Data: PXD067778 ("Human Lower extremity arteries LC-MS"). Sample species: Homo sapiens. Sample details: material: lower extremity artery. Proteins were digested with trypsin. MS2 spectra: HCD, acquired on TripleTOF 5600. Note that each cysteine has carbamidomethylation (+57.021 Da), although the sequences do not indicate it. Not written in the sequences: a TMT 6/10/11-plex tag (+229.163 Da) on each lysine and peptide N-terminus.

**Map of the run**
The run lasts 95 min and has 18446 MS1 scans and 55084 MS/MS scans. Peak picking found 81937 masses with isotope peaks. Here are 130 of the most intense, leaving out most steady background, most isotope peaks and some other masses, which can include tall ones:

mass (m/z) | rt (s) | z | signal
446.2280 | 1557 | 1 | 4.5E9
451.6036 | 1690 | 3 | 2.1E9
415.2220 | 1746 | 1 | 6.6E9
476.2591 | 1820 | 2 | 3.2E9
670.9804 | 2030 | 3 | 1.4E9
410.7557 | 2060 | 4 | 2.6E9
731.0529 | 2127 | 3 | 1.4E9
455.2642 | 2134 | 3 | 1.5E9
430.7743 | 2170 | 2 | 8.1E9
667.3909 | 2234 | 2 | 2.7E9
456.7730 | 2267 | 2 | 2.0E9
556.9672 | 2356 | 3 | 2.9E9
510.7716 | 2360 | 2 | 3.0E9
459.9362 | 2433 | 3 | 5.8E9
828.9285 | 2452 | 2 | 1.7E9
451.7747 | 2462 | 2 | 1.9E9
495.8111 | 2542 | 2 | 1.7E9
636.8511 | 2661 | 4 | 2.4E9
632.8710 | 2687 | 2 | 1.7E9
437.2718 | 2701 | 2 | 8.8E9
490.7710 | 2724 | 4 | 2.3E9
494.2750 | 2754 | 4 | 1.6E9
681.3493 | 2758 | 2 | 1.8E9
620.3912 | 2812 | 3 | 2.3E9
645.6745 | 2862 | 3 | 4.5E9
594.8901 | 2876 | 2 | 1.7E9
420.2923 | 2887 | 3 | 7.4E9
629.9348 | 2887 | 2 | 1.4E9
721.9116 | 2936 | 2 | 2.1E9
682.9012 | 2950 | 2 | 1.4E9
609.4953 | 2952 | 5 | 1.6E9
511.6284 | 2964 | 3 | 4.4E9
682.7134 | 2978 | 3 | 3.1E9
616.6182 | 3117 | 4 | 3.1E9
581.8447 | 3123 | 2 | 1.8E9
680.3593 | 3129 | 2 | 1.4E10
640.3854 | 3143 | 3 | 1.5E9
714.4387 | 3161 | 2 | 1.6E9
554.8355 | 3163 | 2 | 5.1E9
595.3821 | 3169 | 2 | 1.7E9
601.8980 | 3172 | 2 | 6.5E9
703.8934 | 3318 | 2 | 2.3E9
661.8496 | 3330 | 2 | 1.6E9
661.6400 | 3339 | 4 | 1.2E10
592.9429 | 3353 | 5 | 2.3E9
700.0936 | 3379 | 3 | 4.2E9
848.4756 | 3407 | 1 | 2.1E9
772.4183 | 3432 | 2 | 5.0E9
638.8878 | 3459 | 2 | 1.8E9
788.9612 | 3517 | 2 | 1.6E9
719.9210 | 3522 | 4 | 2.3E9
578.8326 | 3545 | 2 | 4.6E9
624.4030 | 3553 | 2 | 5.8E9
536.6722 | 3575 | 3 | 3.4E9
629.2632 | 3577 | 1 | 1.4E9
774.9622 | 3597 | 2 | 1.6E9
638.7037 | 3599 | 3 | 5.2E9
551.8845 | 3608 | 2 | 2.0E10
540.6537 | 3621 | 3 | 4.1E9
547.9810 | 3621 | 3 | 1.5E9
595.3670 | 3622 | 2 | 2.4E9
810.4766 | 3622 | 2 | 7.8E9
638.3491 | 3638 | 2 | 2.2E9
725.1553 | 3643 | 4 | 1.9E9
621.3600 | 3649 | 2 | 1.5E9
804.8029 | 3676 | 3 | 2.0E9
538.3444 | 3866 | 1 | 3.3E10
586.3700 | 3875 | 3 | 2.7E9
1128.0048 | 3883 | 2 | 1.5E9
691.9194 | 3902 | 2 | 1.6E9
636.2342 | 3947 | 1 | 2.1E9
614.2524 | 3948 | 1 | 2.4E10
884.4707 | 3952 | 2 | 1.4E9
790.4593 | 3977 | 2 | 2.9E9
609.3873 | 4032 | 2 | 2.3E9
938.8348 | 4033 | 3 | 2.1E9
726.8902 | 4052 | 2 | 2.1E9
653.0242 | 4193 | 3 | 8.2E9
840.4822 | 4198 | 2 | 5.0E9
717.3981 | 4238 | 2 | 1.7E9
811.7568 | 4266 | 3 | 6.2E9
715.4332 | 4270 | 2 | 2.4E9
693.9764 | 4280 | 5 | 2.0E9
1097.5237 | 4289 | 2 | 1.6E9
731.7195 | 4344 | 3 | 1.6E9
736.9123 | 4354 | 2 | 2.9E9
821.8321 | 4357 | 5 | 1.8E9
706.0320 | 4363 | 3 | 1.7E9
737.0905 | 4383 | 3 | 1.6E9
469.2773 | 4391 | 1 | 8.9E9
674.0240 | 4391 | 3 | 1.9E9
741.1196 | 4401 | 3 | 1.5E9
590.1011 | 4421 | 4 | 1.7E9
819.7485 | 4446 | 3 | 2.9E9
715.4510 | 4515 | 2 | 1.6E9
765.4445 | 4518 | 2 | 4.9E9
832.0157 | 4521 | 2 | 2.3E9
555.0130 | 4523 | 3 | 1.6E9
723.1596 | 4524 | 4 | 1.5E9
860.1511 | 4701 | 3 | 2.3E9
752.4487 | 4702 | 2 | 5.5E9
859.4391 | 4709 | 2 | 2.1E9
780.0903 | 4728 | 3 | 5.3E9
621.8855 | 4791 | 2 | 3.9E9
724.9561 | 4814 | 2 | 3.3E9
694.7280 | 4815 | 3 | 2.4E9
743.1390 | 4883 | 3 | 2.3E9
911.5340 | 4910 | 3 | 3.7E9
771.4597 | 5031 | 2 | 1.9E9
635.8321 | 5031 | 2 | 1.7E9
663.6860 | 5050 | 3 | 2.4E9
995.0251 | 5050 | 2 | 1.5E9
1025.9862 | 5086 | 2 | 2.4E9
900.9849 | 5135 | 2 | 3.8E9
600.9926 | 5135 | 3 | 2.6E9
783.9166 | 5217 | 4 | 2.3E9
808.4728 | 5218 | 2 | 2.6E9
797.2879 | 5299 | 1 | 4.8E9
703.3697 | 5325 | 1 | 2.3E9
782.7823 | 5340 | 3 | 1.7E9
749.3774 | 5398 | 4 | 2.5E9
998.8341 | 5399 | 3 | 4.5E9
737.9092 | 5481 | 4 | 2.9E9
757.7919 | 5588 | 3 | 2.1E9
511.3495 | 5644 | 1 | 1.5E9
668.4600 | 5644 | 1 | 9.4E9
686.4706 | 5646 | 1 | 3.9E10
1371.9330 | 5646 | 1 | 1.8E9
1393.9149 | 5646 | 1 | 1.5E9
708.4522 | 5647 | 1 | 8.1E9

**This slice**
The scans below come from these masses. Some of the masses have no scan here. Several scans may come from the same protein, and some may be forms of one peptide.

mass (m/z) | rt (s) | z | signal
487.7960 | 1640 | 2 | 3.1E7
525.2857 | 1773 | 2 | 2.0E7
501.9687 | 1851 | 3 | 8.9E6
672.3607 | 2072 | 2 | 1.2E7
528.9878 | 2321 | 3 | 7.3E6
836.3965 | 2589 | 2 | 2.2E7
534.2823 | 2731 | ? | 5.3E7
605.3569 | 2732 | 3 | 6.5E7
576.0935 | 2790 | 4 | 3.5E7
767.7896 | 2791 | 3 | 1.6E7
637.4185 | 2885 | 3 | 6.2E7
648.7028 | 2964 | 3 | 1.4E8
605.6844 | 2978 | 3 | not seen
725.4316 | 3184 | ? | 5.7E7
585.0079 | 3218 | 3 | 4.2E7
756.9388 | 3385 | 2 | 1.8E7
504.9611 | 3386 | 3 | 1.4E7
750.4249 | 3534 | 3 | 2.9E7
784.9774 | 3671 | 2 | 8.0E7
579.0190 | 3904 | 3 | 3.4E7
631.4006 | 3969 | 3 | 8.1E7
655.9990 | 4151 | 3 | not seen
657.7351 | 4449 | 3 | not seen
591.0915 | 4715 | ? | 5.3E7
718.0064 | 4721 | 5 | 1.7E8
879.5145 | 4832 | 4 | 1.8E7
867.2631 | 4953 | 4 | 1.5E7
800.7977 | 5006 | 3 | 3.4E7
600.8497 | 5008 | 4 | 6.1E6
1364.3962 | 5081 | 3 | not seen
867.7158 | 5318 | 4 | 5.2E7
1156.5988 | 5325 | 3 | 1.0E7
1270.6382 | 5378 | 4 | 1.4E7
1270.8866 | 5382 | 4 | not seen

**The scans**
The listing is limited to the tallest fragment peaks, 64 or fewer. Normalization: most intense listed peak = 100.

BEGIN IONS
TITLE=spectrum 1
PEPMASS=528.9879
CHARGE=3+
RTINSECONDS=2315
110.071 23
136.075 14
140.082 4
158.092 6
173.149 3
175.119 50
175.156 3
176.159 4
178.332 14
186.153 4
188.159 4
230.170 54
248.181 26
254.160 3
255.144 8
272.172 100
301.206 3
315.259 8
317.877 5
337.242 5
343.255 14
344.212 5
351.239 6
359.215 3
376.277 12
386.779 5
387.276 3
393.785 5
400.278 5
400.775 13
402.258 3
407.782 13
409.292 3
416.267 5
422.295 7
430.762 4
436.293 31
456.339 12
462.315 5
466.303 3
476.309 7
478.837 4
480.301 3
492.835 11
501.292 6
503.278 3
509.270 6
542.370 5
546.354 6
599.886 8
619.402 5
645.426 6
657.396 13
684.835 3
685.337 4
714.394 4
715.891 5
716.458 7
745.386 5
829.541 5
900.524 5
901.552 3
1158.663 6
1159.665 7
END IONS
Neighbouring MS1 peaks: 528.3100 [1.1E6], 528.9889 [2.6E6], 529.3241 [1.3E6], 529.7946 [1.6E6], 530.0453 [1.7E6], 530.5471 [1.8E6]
ID: NKVAIVDDPR (confidence 0.99)
Peak annotations: y_2 272.172; whole tag 230.170; y_1 175.119; b_4^2 436.293; b_3^2 400.775; b_8^2 657.396; b_5^2 492.835; y_2-NH3 255.144; b_7^2 599.886; y_1-NH3 158.092; b_2^2 351.239; b_1 344.212; b_6^2 542.370; y_2-H2O 254.160

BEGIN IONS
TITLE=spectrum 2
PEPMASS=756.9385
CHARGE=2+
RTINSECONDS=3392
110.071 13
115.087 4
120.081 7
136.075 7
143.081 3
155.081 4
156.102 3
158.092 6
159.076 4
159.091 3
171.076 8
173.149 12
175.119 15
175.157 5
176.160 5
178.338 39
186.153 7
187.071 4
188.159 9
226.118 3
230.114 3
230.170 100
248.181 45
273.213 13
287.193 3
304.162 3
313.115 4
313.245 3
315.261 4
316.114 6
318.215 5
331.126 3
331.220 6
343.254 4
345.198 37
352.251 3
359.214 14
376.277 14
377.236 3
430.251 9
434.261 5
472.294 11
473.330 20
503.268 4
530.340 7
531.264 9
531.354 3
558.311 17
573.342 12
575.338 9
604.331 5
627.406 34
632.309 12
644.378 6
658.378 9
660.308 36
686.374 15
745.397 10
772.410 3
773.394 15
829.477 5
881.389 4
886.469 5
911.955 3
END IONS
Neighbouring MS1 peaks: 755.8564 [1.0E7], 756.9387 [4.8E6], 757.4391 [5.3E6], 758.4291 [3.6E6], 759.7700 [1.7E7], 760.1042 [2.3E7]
ID: N[Deamidated]GEEIIPGPK (confidence 0.99)
Peak annotations: whole tag 230.170; b_1 345.198; b_4 660.308; y_4 627.406; y_2 473.330; b_5 773.394; y_1 376.277; a_4 632.309; a_5 745.397; b_3 531.264; internal-GEE 316.114; b_6 886.469; a_3 503.268

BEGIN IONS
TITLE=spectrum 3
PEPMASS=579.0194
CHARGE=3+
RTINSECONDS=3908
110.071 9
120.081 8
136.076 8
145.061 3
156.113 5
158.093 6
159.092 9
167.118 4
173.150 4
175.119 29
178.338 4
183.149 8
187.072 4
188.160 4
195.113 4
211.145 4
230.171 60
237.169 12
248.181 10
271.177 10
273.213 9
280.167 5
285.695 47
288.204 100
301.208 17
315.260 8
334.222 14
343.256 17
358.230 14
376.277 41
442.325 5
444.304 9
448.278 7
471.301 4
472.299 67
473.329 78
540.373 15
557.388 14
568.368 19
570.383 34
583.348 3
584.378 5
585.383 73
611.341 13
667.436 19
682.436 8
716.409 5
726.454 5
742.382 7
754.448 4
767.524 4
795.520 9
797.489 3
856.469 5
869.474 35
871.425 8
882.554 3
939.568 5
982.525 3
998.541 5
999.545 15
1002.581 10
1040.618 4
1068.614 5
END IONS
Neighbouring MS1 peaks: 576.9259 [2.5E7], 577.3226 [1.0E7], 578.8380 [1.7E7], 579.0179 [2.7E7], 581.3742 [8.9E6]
ID: LEIPISGEPPPK (confidence 0.99)
Peak annotations: y_2 473.329; b_3 585.383; b_2 472.299; whole tag 230.171; y_3^2 285.695; y_1 376.277; y_3 570.383; y_4 667.436; b_1 343.256; y_4^2 334.222; a_3 557.388; y_2^2 237.169; b_5 795.520; a_2 444.304; b_4 682.436; a_1 315.260; internal-IP-CO 183.149; b_7 939.568; b_8 1068.614; internal-PP 195.113; a_8 1040.618; internal-PP-CO 167.118; a_5 767.524; internal-IP 211.145; internal-GE 187.072; internal-SG 145.061; b_6 882.554

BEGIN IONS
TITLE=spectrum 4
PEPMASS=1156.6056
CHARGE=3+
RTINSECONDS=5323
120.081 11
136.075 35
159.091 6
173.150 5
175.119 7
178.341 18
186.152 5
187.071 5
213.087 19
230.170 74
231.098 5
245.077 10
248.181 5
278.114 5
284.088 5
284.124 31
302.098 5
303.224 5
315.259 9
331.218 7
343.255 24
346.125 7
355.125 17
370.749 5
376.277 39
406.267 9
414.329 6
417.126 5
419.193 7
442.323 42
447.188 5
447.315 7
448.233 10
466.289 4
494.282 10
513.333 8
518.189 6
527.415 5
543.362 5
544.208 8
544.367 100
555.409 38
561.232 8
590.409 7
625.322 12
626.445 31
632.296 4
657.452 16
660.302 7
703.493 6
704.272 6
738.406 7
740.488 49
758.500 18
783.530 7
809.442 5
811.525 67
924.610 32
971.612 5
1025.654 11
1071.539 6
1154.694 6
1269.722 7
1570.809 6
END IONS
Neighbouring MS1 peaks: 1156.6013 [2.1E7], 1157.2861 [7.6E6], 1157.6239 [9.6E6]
ID: LVIANALTEDEGDYVFAPDAYNVTLPAK (confidence 0.90)
Peak annotations: y_3 544.367; whole tag 230.170; b_6 811.525; b_5 740.488; b_2 442.323; y_1 376.277; b_3 555.409; imm Y 136.075; b_7 924.610; b_4 626.445; internal-APD 284.124; b_1 343.255; internal-PD 213.087; y_5 758.500; y_4 657.452; b_8 1025.654; imm F 120.081; internal-ED 245.077; a_1 315.259; internal-PDAYN 561.232; a_6 783.530; y_2 447.315; internal-TED 346.125; internal-PDAYNV 660.302; b_10 1269.722; b_13 1570.809; b_9 1154.694; a_2 414.329; internal-YN 278.114; internal-PDAY 447.188; internal-DEGD 417.126; y_5-H2O^2 370.749; y_13-H2O^2 809.442; y_7 971.612; internal-DEG-H2O 284.088; internal-TE 231.098; internal-DEG 302.098; a_3 527.415; internal-EG 187.071

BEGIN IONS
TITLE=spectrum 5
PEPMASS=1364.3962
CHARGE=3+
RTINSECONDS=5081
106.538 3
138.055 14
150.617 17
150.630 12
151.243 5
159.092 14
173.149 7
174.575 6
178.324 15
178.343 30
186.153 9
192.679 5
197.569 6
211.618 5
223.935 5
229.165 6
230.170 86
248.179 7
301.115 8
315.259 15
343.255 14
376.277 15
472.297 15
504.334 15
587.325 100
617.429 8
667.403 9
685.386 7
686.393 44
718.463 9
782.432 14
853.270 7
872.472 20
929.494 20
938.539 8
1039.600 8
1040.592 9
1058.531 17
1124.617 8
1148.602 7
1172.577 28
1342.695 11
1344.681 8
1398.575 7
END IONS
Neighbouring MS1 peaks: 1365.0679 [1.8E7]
ID: IEDVWGENVALTWTPPKDDGN[Deamidated]AAITGYTIQK (confidence 0.60); IEDVWGENVALTWTPPKDDGNAAITGYTIQK isolated at M+1 (confidence 0.30)
A deamidated peptide is hard to tell from a heavier isotope of the unmodified one.
Peak annotations for the leading candidate: b_3 587.325; whole tag 230.170; b_4 686.393; b_8 1172.577; b_5 872.472; b_6 929.494; b_7 1058.531; b_2 472.297; y_2 504.334; y_1 376.277; a_1 315.259; imm W 159.092; b_1 343.255; b_10 1342.695; y_4 718.463; internal-PPKD 667.403; y_7 1039.600; internal-GEN 301.115; y_17^2 1124.617

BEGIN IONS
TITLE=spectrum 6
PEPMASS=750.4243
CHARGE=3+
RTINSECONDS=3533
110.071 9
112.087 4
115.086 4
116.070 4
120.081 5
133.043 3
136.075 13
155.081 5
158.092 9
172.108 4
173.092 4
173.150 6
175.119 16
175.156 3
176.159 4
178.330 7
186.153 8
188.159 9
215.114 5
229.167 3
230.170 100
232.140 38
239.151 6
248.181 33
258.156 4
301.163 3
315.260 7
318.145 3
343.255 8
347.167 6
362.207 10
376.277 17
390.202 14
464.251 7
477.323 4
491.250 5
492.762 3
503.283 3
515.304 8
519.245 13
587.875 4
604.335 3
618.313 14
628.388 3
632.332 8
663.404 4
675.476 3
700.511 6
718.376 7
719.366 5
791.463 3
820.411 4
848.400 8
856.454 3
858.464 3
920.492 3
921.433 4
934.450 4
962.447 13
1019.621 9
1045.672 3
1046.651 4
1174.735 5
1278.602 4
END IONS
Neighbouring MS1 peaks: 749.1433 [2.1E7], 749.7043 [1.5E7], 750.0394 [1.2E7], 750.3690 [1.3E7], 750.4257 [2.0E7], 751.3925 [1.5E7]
ID: CEISENIPGKWTK (confidence 0.99)
Peak annotations: whole tag 230.170; y_1 376.277; b_1 390.202; b_6 962.447; b_2 519.245; a_1 362.207; b_3 632.332; b_5 848.400; y_6 1174.735; a_2 491.250; b_4 719.366; a_6 934.450; y_6^2 587.875; y_2 477.323; y_3 663.404; a_5 820.411; imm C(cam) 133.043; a_3 604.335

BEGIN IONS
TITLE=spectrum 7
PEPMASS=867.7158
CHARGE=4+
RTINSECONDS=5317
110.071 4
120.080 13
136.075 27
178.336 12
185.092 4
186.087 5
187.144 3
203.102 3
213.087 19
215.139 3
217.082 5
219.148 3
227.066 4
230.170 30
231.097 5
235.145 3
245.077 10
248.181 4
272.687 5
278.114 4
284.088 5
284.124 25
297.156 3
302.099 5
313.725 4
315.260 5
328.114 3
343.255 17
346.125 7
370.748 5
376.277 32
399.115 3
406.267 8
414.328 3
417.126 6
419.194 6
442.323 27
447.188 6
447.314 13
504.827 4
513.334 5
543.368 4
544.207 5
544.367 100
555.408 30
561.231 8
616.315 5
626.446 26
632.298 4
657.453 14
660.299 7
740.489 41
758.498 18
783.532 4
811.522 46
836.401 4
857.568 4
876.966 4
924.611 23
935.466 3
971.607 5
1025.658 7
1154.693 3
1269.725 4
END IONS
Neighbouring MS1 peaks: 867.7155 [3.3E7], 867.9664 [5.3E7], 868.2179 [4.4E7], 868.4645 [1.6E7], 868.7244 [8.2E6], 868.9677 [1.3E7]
The same neutral mass as scan 4, in a different charge state and at about the same time. Recurring here: scan 4's b_9, b_10, y_1, y_2, y_3, y_4, y_5 and y_7.
ID: LVIANALTEDEGDYVFAPDAYNVTLPAK (confidence 0.99)
Peak annotations: y_3 544.367; b_6 811.522; b_5 740.489; y_1 376.277; whole tag 230.170; b_3 555.408; imm Y 136.075; b_2 442.323; b_4 626.446; internal-APD 284.124; b_7 924.611; internal-PD 213.087; y_5 758.498; b_1 343.255; y_4 657.453; y_2 447.314; imm F 120.080; internal-ED 245.077; internal-PDAYN 561.231; internal-TED 346.125; b_8 1025.658; internal-PDAYNV 660.299; internal-PDAY 447.188; internal-DEGD 417.126; a_1 315.260; internal-ED-CO 217.082; y_3^2 272.687; internal-AN 186.087; internal-DEG-H2O 284.088; y_5-H2O^2 370.748; y_7 971.607; internal-TE 231.097; internal-DEG 302.099; y_6 857.568; a_6 783.532; internal-YN 278.114; internal-PD-CO 185.092; b_10 1269.725; internal-ED-H2O 227.066; a_2 414.328; internal-TE-CO 203.102; b_9 1154.693; internal-LT 215.139; internal-TED-H2O 328.114; internal-LT-CO 187.144

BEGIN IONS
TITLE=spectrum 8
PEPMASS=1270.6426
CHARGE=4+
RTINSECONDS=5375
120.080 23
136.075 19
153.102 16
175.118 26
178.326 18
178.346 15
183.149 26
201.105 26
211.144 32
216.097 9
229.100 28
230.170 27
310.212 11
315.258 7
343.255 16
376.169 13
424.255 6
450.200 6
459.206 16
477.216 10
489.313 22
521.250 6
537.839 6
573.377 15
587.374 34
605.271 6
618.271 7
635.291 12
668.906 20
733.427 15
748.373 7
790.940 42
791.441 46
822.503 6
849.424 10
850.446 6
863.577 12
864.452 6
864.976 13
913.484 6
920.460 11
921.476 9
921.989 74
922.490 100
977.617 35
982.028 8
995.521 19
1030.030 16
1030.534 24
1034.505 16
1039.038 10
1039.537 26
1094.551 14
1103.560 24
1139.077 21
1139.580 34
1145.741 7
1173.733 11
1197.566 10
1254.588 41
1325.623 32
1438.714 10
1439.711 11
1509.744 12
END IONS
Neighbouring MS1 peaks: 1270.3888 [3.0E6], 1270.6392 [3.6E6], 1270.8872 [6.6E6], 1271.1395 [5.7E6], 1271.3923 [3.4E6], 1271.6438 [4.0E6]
ID: IYKNPVYEDFDFSEAPMFTQPLVNTYAIAGYNATLNCSVR isolated at M+2 (confidence 0.90)
Peak annotations: b_11^2 13C 922.490; b_11^2 921.989; b_9^2 13C 791.441; b_9^2 790.940; y_11 1254.588; b_4 977.617; b_15^2 13C 1139.580; b_6^2 587.374; y_12 1325.623; internal-PL 211.144; internal-PM 229.100; whole tag 230.170; internal-PL-CO 183.149; internal-PM-CO 201.105; b_13^2 13C 1039.537; y_1 175.118; b_13-H2O^2 13C 1030.534; b_14^2 1103.560; imm F 120.080; b_4^2 489.313; b_15^2 1139.077; b_7^2 668.906; imm Y 136.075; b_12^2 995.521; y_9 1034.505; b_1 343.255; b_13-H2O^2 1030.030; b_8^2 733.427; b_14-H2O^2 1094.551; internal-PMF 376.169; y_5 635.291; b_3 863.577; y_14 1509.744; y_13 13C 1439.711; b_6 1173.733; internal-PLV 310.212; y_8 920.460; internal-PMFT 477.216; b_13^2 1039.038; y_10 1197.566; y_13 1438.714; y_7 849.424; internal-NT 216.097; y_6 748.373; y_5-NH3 618.271; a_1 315.258; a_6 1145.741; internal-PMFTQ 605.271; internal-PLVN 424.255; b_5^2 537.839; internal-NTYA 450.200; y_4 521.250

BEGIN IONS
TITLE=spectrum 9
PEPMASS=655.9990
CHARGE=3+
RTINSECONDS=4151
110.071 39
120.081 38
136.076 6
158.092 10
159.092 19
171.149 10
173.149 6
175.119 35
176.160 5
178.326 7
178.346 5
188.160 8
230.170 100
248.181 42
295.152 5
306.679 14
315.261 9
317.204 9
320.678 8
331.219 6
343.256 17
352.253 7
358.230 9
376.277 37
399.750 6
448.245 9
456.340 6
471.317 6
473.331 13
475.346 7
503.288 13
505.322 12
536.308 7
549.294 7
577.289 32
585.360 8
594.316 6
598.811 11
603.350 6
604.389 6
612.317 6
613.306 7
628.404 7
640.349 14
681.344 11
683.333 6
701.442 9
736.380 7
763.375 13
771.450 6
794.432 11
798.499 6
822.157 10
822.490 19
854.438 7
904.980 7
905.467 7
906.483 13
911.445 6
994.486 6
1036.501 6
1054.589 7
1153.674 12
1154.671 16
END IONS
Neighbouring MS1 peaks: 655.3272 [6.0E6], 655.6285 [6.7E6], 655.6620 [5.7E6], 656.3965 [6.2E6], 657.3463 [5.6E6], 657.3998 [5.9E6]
ID: SMEWFTVIEHYHR isolated at M+2 (confidence 0.98)
Peak annotations: whole tag 230.170; imm H 110.071; imm F 120.081; y_1 175.119; b_3 577.289; imm W 159.092; b_4 763.375; y_1-NH3 158.092; b_2 448.245; b_1 317.204; y_6 854.438; a_3 549.294; b_10-H2O^2 736.380; imm Y 136.076; y_2-NH3 295.152

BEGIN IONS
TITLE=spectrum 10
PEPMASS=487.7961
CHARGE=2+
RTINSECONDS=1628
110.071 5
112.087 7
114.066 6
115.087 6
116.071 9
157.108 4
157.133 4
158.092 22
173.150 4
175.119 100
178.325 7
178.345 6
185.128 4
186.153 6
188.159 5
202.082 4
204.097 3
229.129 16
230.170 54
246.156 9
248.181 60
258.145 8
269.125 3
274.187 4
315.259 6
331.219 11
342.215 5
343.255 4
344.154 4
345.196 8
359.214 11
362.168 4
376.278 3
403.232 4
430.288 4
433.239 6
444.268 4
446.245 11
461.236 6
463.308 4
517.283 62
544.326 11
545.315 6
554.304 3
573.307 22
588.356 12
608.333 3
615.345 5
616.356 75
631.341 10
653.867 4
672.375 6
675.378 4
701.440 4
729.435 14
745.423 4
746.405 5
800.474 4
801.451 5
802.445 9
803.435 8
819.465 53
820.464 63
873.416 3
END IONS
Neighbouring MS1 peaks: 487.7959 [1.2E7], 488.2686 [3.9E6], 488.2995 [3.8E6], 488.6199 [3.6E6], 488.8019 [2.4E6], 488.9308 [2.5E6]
ID: ESAVIAR (confidence 0.99)
Peak annotations: y_1 175.119; b_4 616.356; b_3 517.283; whole tag 230.170; y_1-NH3 158.092; y_2-NH3 229.129; b_5 729.435; a_4 588.356; a_1 331.219; b_2 446.245; b_1 359.214; y_2 246.156; internal-SAV 258.145; imm R-NH3 112.087; y_3-NH3 342.215; internal-IA-CO 157.133; b_6 800.474; internal-IA 185.128; a_5 701.440; y_1-H2O 157.108

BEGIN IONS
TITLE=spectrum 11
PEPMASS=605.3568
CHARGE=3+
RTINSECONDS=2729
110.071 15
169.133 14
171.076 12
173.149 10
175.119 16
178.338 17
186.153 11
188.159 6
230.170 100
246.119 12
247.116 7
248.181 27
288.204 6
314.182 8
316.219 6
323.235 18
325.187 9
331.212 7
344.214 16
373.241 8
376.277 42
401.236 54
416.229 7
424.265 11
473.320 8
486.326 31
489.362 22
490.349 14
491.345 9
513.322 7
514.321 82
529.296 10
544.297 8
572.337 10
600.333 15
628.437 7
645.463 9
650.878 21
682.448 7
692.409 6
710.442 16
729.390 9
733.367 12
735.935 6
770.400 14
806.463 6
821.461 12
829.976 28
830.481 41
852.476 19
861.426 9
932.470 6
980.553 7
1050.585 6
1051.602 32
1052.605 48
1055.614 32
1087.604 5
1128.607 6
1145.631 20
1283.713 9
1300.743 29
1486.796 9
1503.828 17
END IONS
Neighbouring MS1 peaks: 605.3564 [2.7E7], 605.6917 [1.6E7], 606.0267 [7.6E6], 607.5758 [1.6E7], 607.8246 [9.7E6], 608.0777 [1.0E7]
ID: NGLPVQESDRLK (confidence 0.99)
Peak annotations: whole tag 230.170; b_3 514.321; b_2 401.236; y_1 376.277; a_3 486.326; y_9 1300.743; y_2 489.362; y_9^2 650.878; y_3^2 323.235; b_1 344.214; b_5 710.442; y_5^2 424.265; y_9-NH3 1283.713; internal-PVQ 325.187; y_3 645.463; y_7-NH3^2 544.297; a_2 373.241; a_5 682.448; y_3-NH3 628.437; y_11^2 735.935; a_1 316.219; y_7-NH3 1087.604

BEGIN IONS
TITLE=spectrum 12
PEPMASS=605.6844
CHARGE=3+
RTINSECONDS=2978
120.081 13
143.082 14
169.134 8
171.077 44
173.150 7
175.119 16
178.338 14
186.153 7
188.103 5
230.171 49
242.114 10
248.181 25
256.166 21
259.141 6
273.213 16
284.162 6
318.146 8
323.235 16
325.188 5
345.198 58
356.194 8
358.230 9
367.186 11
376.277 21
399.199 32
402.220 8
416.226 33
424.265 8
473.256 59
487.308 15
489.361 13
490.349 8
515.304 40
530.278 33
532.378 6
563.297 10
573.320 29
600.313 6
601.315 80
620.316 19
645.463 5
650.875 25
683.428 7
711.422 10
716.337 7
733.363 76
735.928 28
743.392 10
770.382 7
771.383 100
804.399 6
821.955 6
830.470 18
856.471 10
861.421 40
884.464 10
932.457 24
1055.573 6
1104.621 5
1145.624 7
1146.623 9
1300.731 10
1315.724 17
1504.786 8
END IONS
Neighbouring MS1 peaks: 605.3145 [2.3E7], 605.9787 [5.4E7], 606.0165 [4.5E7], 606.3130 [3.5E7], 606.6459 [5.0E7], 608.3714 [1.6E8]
Compared with scan 11, this peptide measures about 0.98 Da heavier. Recurring here: that scan's y_1, y_2, y_3, y_3^2, y_5^2, y_9^2 and y_11^2. Moved by the same mass: that scan's b_1 to 345.198, b_2 to 402.220, b_3 to 515.304, b_5 to 711.422.
ID: N[Deamidated]GLPVQESDRLK (confidence 0.99)
Peak annotations: b_1 345.198; whole tag 230.171; b_3 515.304; y_11^2 735.928; y_9^2 650.875; y_1 376.277; y_3^2 323.235; a_3 487.308; y_2 489.361; b_5 711.422; y_5^2 424.265; b_2 402.220; a_5 683.428; y_3 645.463; y_7 1104.621; internal-PVQ 325.188

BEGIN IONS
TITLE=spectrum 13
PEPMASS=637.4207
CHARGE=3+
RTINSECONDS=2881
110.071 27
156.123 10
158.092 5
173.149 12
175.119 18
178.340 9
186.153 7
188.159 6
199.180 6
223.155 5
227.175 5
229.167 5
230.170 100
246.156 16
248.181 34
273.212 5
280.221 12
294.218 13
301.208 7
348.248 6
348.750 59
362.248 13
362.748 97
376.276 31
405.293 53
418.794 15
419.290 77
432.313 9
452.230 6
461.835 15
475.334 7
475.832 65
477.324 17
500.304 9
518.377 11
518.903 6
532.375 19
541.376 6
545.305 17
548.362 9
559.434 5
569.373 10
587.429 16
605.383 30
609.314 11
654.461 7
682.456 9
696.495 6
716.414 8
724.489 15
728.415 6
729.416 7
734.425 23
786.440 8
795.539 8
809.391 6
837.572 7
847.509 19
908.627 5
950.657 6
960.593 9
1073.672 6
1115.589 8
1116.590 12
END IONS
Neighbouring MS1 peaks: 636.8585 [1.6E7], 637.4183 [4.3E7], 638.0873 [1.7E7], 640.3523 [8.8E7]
ID: KHILIIEGATK (confidence 0.99)
Peak annotations: whole tag 230.170; b_2^2 362.748; b_3^2 419.290; b_4^2 475.832; y_1 376.276; y_4 605.383; imm H 110.071; y_5 734.425; y_6 847.509; b_5^2 532.375; y_2 477.324; b_1 587.429; b_2 724.489; b_1^2 294.218; y_3 548.362; y_7 960.593; y_5-H2O 716.414; b_3 837.572; internal-IL-CO 199.180; y_8 1073.672; b_4 950.657; a_2 696.495; a_1 559.434; internal-IL 227.175

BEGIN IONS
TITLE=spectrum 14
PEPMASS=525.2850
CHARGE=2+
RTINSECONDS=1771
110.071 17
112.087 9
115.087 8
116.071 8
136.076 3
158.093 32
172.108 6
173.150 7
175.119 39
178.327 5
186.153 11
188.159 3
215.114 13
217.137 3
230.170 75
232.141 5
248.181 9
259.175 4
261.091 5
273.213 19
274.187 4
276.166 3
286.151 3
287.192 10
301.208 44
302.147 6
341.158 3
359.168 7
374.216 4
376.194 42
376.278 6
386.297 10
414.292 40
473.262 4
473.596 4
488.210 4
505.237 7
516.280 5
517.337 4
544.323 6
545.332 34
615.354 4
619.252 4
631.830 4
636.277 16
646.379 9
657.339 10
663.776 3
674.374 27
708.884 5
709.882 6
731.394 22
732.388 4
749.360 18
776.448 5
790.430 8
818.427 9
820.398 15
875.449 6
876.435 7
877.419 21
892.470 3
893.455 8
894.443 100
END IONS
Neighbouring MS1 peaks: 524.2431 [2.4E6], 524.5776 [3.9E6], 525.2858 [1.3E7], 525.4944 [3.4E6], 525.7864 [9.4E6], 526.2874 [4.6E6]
ID: AIMEGSGR (confidence 0.99)
Peak annotations: whole tag 230.170; b_1 301.208; y_4 376.194; b_2 414.292; y_1 175.119; b_3 545.332; y_1-NH3 158.093; b_4 674.374; b_5 731.394; a_1 273.213; y_7 749.360; y_6 636.277; y_2-NH3 215.114; a_2 386.297; b_6 818.427; imm R-NH3 112.087; a_4 646.379; a_6 790.430; y_4-NH3 359.168; y_5 505.237; y_3-NH3 302.147; b_7 875.449; y_2 232.141; internal-ME 261.091; prec-H2O^2 516.280; y_6-NH3 619.252; y_5-NH3 488.210; a_3 517.337

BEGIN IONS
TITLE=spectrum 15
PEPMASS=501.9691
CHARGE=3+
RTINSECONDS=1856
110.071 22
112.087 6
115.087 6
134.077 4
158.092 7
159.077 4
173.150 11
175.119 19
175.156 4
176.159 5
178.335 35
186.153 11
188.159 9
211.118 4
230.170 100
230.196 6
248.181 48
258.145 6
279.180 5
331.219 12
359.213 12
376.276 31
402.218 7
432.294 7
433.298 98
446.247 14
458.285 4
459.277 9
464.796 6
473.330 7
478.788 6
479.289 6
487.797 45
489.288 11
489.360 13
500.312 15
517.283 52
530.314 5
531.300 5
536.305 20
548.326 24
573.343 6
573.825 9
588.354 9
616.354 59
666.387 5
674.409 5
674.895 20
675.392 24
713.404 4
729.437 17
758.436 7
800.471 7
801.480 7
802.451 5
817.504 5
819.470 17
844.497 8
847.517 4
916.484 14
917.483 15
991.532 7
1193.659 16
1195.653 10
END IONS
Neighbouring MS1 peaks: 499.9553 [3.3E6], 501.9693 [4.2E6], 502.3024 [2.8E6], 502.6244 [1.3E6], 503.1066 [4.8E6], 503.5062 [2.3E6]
Relative to scan 10, this peptide measures about 529.31 Da heavier. Recurring here: that scan's b_1, b_2, b_3, b_4, b_5 and b_6.
ID: ESAVIARDGK (confidence 0.99)
Peak annotations: whole tag 230.170; y_2 433.298; b_4 616.354; b_3 517.283; y_1 376.276; y_3 548.326; b_8^2 536.305; b_5 729.437; b_2 446.247; a_1 331.219; b_1 359.213; a_3 489.288; a_4 588.354; b_6 13C 801.480; b_6 800.471; y_5-NH3 758.436; imm R-NH3 112.087; y_9^2 573.343; b_7^2 13C 479.289; internal-SAV 258.145; b_7^2 478.788; y_3-H2O 530.314; y_3-NH3 531.300

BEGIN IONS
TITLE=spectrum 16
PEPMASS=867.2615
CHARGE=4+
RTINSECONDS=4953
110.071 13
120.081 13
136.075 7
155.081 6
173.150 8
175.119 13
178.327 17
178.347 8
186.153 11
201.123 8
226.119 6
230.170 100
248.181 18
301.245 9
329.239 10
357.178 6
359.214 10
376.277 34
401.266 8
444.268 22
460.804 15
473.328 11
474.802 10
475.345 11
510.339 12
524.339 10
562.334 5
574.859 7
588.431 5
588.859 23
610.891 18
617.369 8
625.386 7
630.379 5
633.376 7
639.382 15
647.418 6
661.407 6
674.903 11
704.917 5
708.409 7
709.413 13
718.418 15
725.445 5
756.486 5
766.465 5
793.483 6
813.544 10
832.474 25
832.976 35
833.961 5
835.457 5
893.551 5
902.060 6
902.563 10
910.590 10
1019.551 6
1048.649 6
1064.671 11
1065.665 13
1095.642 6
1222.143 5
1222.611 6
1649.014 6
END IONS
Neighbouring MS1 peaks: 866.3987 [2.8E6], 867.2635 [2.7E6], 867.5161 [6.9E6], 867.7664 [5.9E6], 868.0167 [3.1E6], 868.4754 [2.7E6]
ID: VDKFVETASIDIQIIDRPGPPQIVK (confidence 0.99)
Peak annotations: whole tag 230.170; b_11^2 13C 832.976; y_1 376.277; b_11^2 832.474; b_6^2 588.859; b_2 444.268; y_9^2 610.891; b_9^2 718.418; b_7^2 639.382; b_9-H2O^2 709.413; imm F 120.081; y_8 13C 1065.665; y_2 475.345; b_8^2 674.903; y_8 1064.671; b_4^2 474.802; y_5 813.544; y_6 910.590; b_1 329.239; b_5^2 524.339; y_14^2 13C 902.563; a_1 301.245; b_3^2 401.266; internal-DIQ 357.178; y_14^2 902.060; b_7-H2O^2 630.379; y_3 588.431; y_14-NH3^2 893.551

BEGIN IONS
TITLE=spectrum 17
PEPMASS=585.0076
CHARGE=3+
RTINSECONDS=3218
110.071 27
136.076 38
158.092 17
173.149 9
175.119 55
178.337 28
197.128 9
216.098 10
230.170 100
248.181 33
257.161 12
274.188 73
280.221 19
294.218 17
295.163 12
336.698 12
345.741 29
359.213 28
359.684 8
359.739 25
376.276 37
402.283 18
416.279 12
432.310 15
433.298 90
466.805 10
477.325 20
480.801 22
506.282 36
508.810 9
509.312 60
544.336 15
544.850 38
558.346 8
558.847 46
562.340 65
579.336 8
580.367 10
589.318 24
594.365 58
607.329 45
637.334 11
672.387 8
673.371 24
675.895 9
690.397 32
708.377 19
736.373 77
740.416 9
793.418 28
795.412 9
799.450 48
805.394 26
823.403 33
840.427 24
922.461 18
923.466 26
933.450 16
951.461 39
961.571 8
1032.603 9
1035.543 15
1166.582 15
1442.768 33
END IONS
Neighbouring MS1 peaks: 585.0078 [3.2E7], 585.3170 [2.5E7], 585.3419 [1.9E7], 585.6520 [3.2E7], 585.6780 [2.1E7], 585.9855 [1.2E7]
ID: KMIEGVAYEVR (confidence 0.99)
Peak annotations: whole tag 230.170; y_2 274.188; b_5^2 509.312; b_7^2 594.365; y_1 175.119; b_6^2 558.847; imm Y 136.076; y_7 793.418; b_2^2 359.739; b_4^2 480.801; y_8 922.461; y_1-NH3 158.092; b_1^2 294.218; y_10 1166.582; y_9 1035.543; b_3^2 416.279; y_2-NH3 257.161; y_5 637.334; b_8^2 675.895; b_9^2 740.416; prec-NH3^3 579.336
Apparently also in the isolation window: EFTESQLQEGK (3+), giving y_1 376.276; y_2 433.298; b_2 506.282; y_3 562.340; b_3 607.329; y_4 690.397; b_4 736.373; b_5 823.403; b_6 951.461

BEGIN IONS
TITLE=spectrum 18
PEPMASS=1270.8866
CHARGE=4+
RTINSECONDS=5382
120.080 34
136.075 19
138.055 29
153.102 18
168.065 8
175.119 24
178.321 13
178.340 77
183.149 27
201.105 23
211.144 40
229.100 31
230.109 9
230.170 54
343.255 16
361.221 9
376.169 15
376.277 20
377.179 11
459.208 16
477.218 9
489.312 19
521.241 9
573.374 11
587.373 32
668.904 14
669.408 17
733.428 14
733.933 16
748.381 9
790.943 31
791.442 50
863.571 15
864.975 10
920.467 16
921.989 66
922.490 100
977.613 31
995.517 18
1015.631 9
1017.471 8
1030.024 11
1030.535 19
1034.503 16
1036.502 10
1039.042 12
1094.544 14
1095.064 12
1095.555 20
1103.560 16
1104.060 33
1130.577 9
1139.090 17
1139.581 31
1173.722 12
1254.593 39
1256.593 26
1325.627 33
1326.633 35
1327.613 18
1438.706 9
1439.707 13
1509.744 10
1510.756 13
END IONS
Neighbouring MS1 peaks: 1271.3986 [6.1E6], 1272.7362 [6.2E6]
ID: IYKNPVYEDFDFSEAPMFTQPLVNTYAIAGYNATLNCSVR isolated at M+3 (confidence 0.80); IYKNPVYEDFDFSEAPMFTQPLVN[Deamidated]TYAIAGYNATLNCSVR isolated at M+2 (confidence 0.15)
A deamidated peptide is hard to tell from a heavier isotope of the unmodified one.
Peak annotations for the leading candidate: b_11^2 13C 922.490; b_11^2 921.989; whole tag 230.170; b_9^2 13C 791.442; internal-PL 211.144; y_11 1254.593; b_18^2 1326.633; imm F 120.080; b_14^2 13C 1104.060; y_12 1325.627; b_6^2 587.373; b_9^2 790.943; b_4 977.613; internal-PM 229.100; b_15^2 13C 1139.581; internal-PL-CO 183.149; y_1 175.119; internal-PM-CO 201.105; b_4^2 489.312; imm Y 136.075; b_13-NH3^2 1030.535; b_12^2 995.517; b_7^2 13C 669.408; b_15^2 1139.090; b_14^2 1103.560; b_8^2 13C 733.933; b_1 343.255; y_8 920.467; y_9 1034.503; internal-PMF 376.169; b_3 863.571; b_8^2 733.428; b_14-H2O^2 1094.544; b_7^2 668.904; y_14 13C 1510.756; y_13 13C 1439.707; b_6 1173.722; b_14-NH3^2 1095.064; b_13^2 1039.042; b_13-H2O^2 1030.024; internal-FTQ 377.179; y_14 1509.744; y_3 361.221; y_13 1438.706; y_4 521.241; y_6 748.381; internal-PMFT 477.218; b_15-NH3^2 1130.577; y_9-NH3 1017.471

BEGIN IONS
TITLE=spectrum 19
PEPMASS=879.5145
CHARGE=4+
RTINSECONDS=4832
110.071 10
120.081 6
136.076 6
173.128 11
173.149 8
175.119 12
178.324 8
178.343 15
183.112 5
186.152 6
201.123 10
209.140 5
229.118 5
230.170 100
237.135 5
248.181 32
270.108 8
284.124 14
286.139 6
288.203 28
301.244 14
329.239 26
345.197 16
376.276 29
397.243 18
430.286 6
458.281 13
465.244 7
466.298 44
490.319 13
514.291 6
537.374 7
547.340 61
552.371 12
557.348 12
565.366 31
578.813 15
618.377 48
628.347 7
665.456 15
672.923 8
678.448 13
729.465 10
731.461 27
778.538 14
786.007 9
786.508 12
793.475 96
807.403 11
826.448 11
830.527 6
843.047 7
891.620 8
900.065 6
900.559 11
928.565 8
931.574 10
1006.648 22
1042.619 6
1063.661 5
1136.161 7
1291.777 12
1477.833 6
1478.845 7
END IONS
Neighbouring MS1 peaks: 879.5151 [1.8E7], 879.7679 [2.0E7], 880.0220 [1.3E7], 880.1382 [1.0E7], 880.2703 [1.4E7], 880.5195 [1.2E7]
ID: VHVIDPPKIILDGLDADNTVTVIAGNK (confidence 0.99)
Peak annotations: whole tag 230.170; b_5 793.475; y_3 547.340; y_4 618.377; b_2 466.298; b_3 565.366; y_1 376.276; y_5 731.461; b_1 329.239; b_5^2 397.243; internal-PPKI 665.456; a_1 301.244; internal-PPKII 778.538; b_4 678.448; y_2 490.319; y_9-H2O^2 557.348; b_10^2 13C 786.508; internal-PPK 552.371; internal-TV-CO 173.128; b_12^2 13C 900.559; y_7 931.574; b_9^2 729.465; imm H 110.071; internal-TV 201.123; b_10^2 786.007; b_8^2 672.923; internal-PPKIIL 891.620; b_13^2 928.565; a_3 537.374; internal-HVID 465.244; b_12^2 900.065; b_15^2 1042.619; y_6 830.527; internal-LDG 286.139; internal-HV 237.135; internal-ID 229.118; internal-TV-H2O 183.112; internal-HV-CO 209.140

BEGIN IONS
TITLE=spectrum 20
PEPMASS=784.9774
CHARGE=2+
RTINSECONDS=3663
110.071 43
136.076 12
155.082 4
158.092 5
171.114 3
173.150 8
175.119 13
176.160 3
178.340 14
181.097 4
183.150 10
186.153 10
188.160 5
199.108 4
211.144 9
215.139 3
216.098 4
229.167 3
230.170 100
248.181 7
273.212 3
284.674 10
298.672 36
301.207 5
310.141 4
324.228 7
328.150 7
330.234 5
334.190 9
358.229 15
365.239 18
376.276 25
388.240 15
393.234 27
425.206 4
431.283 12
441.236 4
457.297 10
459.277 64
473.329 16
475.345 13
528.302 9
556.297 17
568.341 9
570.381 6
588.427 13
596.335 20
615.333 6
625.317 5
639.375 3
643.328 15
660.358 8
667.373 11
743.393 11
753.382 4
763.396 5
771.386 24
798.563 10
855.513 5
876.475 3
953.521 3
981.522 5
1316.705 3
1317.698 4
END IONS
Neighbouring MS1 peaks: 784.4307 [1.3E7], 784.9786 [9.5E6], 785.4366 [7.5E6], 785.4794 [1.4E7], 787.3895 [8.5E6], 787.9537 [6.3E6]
ID: YYSQPILVK (confidence 0.99)
Peak annotations: whole tag 230.170; b_1 393.234; y_1 376.276; b_4 771.386; a_1 365.239; b_2 556.297; b_3 643.328; y_3 588.427; y_2 475.345; imm Y 136.076; a_4 743.393; y_5 798.563; a_2 528.302; internal-PIL 324.228; a_3 615.333; b_6 981.522; b_3-H2O 625.317; b_4-H2O 753.382; a_6 953.521

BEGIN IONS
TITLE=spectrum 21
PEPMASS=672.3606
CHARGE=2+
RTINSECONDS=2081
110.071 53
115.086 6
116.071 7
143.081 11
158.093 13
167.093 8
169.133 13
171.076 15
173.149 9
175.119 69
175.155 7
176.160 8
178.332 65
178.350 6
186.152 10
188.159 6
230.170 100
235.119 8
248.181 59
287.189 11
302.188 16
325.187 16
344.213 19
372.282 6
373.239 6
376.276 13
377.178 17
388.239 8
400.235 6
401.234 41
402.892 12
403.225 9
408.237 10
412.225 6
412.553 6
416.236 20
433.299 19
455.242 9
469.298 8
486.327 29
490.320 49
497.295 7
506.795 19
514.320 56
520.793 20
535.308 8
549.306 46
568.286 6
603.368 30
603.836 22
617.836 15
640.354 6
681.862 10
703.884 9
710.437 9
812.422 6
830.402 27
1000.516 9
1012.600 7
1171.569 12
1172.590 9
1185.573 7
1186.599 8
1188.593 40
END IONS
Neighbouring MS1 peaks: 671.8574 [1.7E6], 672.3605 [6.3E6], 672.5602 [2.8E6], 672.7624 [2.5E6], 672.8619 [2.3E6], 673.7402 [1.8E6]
Against scan 11, this peptide measures about 470.34 Da lighter. The peaks in common include scan 11's b_1, b_2, b_3 and b_5. Shifted by that mass: scan 11's y_3 to 175.119 (y_1 here), y_9 to 830.402 (y_7 here).
ID: NGLPVQESDR (confidence 0.99)
Peak annotations: whole tag 230.170; y_1 175.119; b_3 514.320; b_2 401.234; a_3 486.327; y_7 830.402; b_1 344.213; y_3 377.178; internal-PVQ 325.187; y_1-NH3 158.093; y_9 1000.516; b_5 710.437; b_3-NH3 497.295; a_2 373.239

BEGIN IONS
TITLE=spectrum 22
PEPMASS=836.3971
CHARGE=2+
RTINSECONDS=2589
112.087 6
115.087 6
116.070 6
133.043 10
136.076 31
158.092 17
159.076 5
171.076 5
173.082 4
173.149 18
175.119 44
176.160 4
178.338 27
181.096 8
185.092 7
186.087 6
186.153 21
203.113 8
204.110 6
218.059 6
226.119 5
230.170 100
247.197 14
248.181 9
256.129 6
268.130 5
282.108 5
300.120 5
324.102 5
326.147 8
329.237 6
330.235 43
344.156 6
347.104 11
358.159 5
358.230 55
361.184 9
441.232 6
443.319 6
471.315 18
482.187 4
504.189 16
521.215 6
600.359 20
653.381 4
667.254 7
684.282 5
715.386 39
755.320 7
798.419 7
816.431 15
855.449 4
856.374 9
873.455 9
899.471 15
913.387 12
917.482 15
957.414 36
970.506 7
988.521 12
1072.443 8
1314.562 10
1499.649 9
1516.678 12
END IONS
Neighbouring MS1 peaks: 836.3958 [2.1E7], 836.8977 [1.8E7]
ID: QLEDTTAYCGER (confidence 0.99)
Peak annotations: whole tag 230.170; b_1 358.230; y_1 175.119; a_1 330.235; b_4 715.386; y_8 957.414; imm Y 136.076; b_3 600.359; b_2 471.315; y_1-NH3 158.092; y_4-NH3 504.189; b_5 816.431; b_6-H2O 899.471; b_6 917.482; b_7 988.521; internal-CGE 347.104; imm C(cam) 133.043; y_11 1314.562; y_3 361.184; y_7 856.374; y_9 1072.443; b_7-H2O 970.506; y_5-NH3 667.254; y_6 755.320; b_5-H2O 798.419; y_3-NH3 344.156; internal-CG 218.059; y_4 521.215; imm R-NH3 112.087; a_2 443.319; y_5 684.282; internal-YC 324.102

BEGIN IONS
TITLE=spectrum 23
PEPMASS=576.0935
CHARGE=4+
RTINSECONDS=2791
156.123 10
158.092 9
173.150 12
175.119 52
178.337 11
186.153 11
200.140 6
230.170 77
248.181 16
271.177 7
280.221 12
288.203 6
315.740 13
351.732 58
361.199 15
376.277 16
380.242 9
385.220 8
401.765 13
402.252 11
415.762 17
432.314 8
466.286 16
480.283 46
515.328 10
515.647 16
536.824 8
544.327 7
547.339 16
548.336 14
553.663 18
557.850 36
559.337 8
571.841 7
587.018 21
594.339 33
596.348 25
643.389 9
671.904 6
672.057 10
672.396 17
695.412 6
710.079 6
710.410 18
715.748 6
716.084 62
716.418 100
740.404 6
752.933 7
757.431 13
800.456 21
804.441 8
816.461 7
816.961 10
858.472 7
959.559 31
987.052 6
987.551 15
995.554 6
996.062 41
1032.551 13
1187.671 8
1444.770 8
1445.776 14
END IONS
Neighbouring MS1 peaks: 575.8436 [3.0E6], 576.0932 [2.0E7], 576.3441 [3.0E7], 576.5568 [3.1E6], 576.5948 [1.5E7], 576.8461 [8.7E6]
ID: KDGAEIDKNQINIR (confidence 0.99)
Peak annotations: whole tag 230.170; b_2^2 351.732; y_1 175.119; b_5^2 480.283; y_7^2 557.850; b_7^2 594.339; b_5 959.559; b_10^3 596.348; y_12^2 800.456; b_9^3 553.663; b_12^3 13C 672.396; b_4^2 415.762; b_8^3 515.647; y_6 757.431; b_12^3 672.057; y_4 515.328; b_3^2 380.242; y_5 643.389; y_1-NH3 158.092; b_7 1187.671; y_3-NH3 385.220; b_6^2 536.824; prec-NH3^4 571.841; y_2-NH3 271.177; y_9^2 671.904; y_2 288.203; y_6-NH3 740.404

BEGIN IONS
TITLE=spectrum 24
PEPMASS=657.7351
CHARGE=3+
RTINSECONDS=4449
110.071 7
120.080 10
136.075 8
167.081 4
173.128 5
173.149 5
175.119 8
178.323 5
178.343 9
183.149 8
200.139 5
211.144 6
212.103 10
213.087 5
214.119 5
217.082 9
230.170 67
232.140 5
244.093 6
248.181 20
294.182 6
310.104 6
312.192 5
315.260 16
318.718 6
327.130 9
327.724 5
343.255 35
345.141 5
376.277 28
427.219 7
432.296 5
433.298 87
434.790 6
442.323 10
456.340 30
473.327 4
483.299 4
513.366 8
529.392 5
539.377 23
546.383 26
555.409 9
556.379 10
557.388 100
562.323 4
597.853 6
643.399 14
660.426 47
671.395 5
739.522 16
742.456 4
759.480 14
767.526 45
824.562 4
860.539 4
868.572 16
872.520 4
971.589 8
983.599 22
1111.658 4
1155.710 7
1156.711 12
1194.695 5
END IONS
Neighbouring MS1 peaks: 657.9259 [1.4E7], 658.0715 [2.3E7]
ID: ILTPLTDQTVNLGK (confidence 0.99)
Peak annotations: b_3 557.388; y_2 433.298; whole tag 230.170; y_4 660.426; b_5 767.526; b_1 343.255; b_2 456.340; y_1 376.277; y_3 546.383; b_3-H2O 539.377; b_7 983.599; b_6 868.572; a_1 315.260; y_4-NH3 643.399; internal-TDQ-H2O 327.130; internal-TD 217.082; internal-PL-CO 183.149; internal-PLTD 427.219; internal-PL 211.144; internal-LTP-H2O 294.182; internal-DQ 244.093; internal-VN 214.119; b_9-H2O 1194.695; internal-LTP 312.192; a_3 529.392; internal-TDQ 345.141; y_6 860.539; b_8 1111.658

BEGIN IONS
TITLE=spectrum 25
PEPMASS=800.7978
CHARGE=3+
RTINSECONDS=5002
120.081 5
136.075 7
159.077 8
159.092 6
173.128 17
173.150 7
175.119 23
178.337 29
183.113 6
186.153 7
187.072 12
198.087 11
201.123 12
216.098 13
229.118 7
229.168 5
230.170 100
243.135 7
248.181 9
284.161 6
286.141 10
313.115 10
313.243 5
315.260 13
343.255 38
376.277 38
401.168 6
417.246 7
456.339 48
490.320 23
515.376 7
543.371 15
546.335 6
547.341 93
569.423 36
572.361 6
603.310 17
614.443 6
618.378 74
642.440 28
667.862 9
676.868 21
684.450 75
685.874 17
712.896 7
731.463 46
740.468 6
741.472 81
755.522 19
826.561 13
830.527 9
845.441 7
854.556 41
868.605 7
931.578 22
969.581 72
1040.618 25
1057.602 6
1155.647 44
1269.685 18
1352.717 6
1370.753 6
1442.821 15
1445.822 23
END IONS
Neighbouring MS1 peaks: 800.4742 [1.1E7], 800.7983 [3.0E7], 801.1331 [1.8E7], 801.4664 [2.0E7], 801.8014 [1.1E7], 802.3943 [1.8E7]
Compared with scan 19, this peptide measures about 1114.66 Da lighter. Shared peaks include that scan's y_1, y_2, y_3, y_4, y_5, y_6 and y_7.
ID: IILDGLDADNTVTVIAGNK (confidence 0.99)
Peak annotations: whole tag 230.170; y_3 547.341; b_5 741.472; b_4 684.450; y_4 618.378; b_7 969.581; b_2 456.339; y_5 731.463; b_9 1155.647; b_6 854.556; b_1 343.255; y_1 376.277; b_3 569.423; b_8 1040.618; y_2 490.320; y_7 931.578; b_10 1269.685; internal-TV-CO 173.128; a_1 315.260; a_6 826.561; internal-NT 216.098; internal-TV 201.123; internal-DA 187.072; internal-NT-H2O 198.087; internal-LDG 286.141; y_6 830.527; internal-DA-CO 159.077; internal-LD 229.118; internal-DGLD 401.168; b_11-H2O 1352.717; internal-TV-H2O 183.113

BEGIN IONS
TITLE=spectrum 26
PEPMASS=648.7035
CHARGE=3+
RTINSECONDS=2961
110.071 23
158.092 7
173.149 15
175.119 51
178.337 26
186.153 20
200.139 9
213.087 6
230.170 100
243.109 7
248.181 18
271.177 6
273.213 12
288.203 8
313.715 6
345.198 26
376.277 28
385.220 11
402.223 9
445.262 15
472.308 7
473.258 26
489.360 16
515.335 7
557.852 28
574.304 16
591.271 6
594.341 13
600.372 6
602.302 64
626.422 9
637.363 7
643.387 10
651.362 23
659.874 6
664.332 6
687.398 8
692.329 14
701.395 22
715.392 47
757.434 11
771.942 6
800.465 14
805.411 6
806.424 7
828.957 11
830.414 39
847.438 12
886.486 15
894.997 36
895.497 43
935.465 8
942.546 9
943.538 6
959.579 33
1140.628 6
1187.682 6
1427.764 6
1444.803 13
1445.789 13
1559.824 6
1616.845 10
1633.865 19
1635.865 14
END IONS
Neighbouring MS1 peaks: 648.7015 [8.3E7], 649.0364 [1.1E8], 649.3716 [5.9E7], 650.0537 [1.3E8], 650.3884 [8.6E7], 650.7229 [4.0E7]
Against scan 23, this peptide measures about 357.26 Da lighter. The peaks in common include that scan's y_1, y_2, y_4, y_5, y_6, y_7^2 and y_12^2. Moved by the same mass: scan 23's b_5 to 602.302 (b_4 here), b_7 to 830.414 (b_6 here).
ID: DGAEIDKNQINIR (confidence 0.99)
Peak annotations: whole tag 230.170; b_4 602.302; y_1 175.119; b_5 715.392; b_6 830.414; y_7^2 557.852; b_1 345.198; b_3 473.258; b_8^2 651.362; a_4 574.304; a_3 445.262; y_12^2 800.465; b_7^2 594.341; y_3-NH3 385.220; b_11^2 828.957; y_6 757.434; y_5 643.387; b_2 402.223; y_2 288.203; y_1-NH3 158.092; y_4 515.335; internal-NQ 243.109; internal-KN 472.308; b_7 1187.682; internal-KNQ 600.372; y_2-NH3 271.177; b_10^2 771.942

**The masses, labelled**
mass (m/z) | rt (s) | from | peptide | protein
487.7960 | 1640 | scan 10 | ESAVIAR | MYBPC1
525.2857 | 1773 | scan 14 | AIMEGSGR | MYBPC1
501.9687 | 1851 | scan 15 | ESAVIARDGK | MYBPC1
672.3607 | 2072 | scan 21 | NGLPVQESDR | MYBPC1
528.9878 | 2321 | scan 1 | NKVAIVDDPR | MYBPC1
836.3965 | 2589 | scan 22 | QLEDTTAYCGER | MYBPC1
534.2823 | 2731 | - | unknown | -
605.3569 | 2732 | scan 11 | NGLPVQESDRLK | MYBPC1
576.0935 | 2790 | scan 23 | KDGAEIDKNQINIR | MYBPC1
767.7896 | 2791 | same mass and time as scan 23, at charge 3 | KDGAEIDKNQINIR | MYBPC1
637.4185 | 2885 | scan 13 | KHILIIEGATK | MYBPC1
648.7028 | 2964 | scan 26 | DGAEIDKNQINIR | MYBPC1
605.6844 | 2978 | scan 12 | N[Deamidated]GLPVQESDRLK | MYBPC1
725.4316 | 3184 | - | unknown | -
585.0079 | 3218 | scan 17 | KMIEGVAYEVR | MYBPC1
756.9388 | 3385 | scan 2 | N[Deamidated]GEEIIPGPK | MYBPC1
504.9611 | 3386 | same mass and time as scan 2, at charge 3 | N[Deamidated]GEEIIPGPK | MYBPC1
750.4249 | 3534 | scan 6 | CEISENIPGKWTK | MYBPC1
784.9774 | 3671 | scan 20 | YYSQPILVK | MYBPC1
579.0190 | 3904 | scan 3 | LEIPISGEPPPK | MYBPC1
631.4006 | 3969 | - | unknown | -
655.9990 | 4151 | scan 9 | SMEWFTVIEHYHR isolated at M+2 | MYBPC1
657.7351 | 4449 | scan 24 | ILTPLTDQTVNLGK | MYBPC1
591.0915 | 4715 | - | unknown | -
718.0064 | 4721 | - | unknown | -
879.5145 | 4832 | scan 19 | VHVIDPPKIILDGLDADNTVTVIAGNK | MYBPC1
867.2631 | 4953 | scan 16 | VDKFVETASIDIQIIDRPGPPQIVK | MYBPC1
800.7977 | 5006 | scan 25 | IILDGLDADNTVTVIAGNK | MYBPC1
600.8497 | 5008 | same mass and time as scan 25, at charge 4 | IILDGLDADNTVTVIAGNK | MYBPC1
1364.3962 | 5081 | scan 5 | IEDVWGENVALTWTPPKDDGN[Deamidated]AAITGYTIQK (uncertain) | MYBPC1
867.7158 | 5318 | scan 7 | LVIANALTEDEGDYVFAPDAYNVTLPAK | MYBPC1
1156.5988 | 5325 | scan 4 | LVIANALTEDEGDYVFAPDAYNVTLPAK | MYBPC1
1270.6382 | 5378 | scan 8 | IYKNPVYEDFDFSEAPMFTQPLVNTYAIAGYNATLNCSVR isolated at M+2 | MYBPC1
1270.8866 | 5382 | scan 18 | IYKNPVYEDFDFSEAPMFTQPLVNTYAIAGYNATLNCSVR isolated at M+3 (uncertain) | MYBPC1

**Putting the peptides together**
- Scans 1, 2, 3, 4, 5, 6, 7, 8, 9, 10, 11, 12, 13, 14, 15, 16, 17, 18, 19, 20, 21, 22, 23, 24, 25 and 26: 23 peptides of Myosin-binding protein C, slow-type (MYBPC1, Q00872). These scans cover residues 347-358, 377-386, 397-407, 435-448, 454-478, 488-542, 545-556, 565-572, 683-693, 823-831, 875-888, 915-970, 975-987, 1022-1071 and 1083-1092 of its 1141 residues.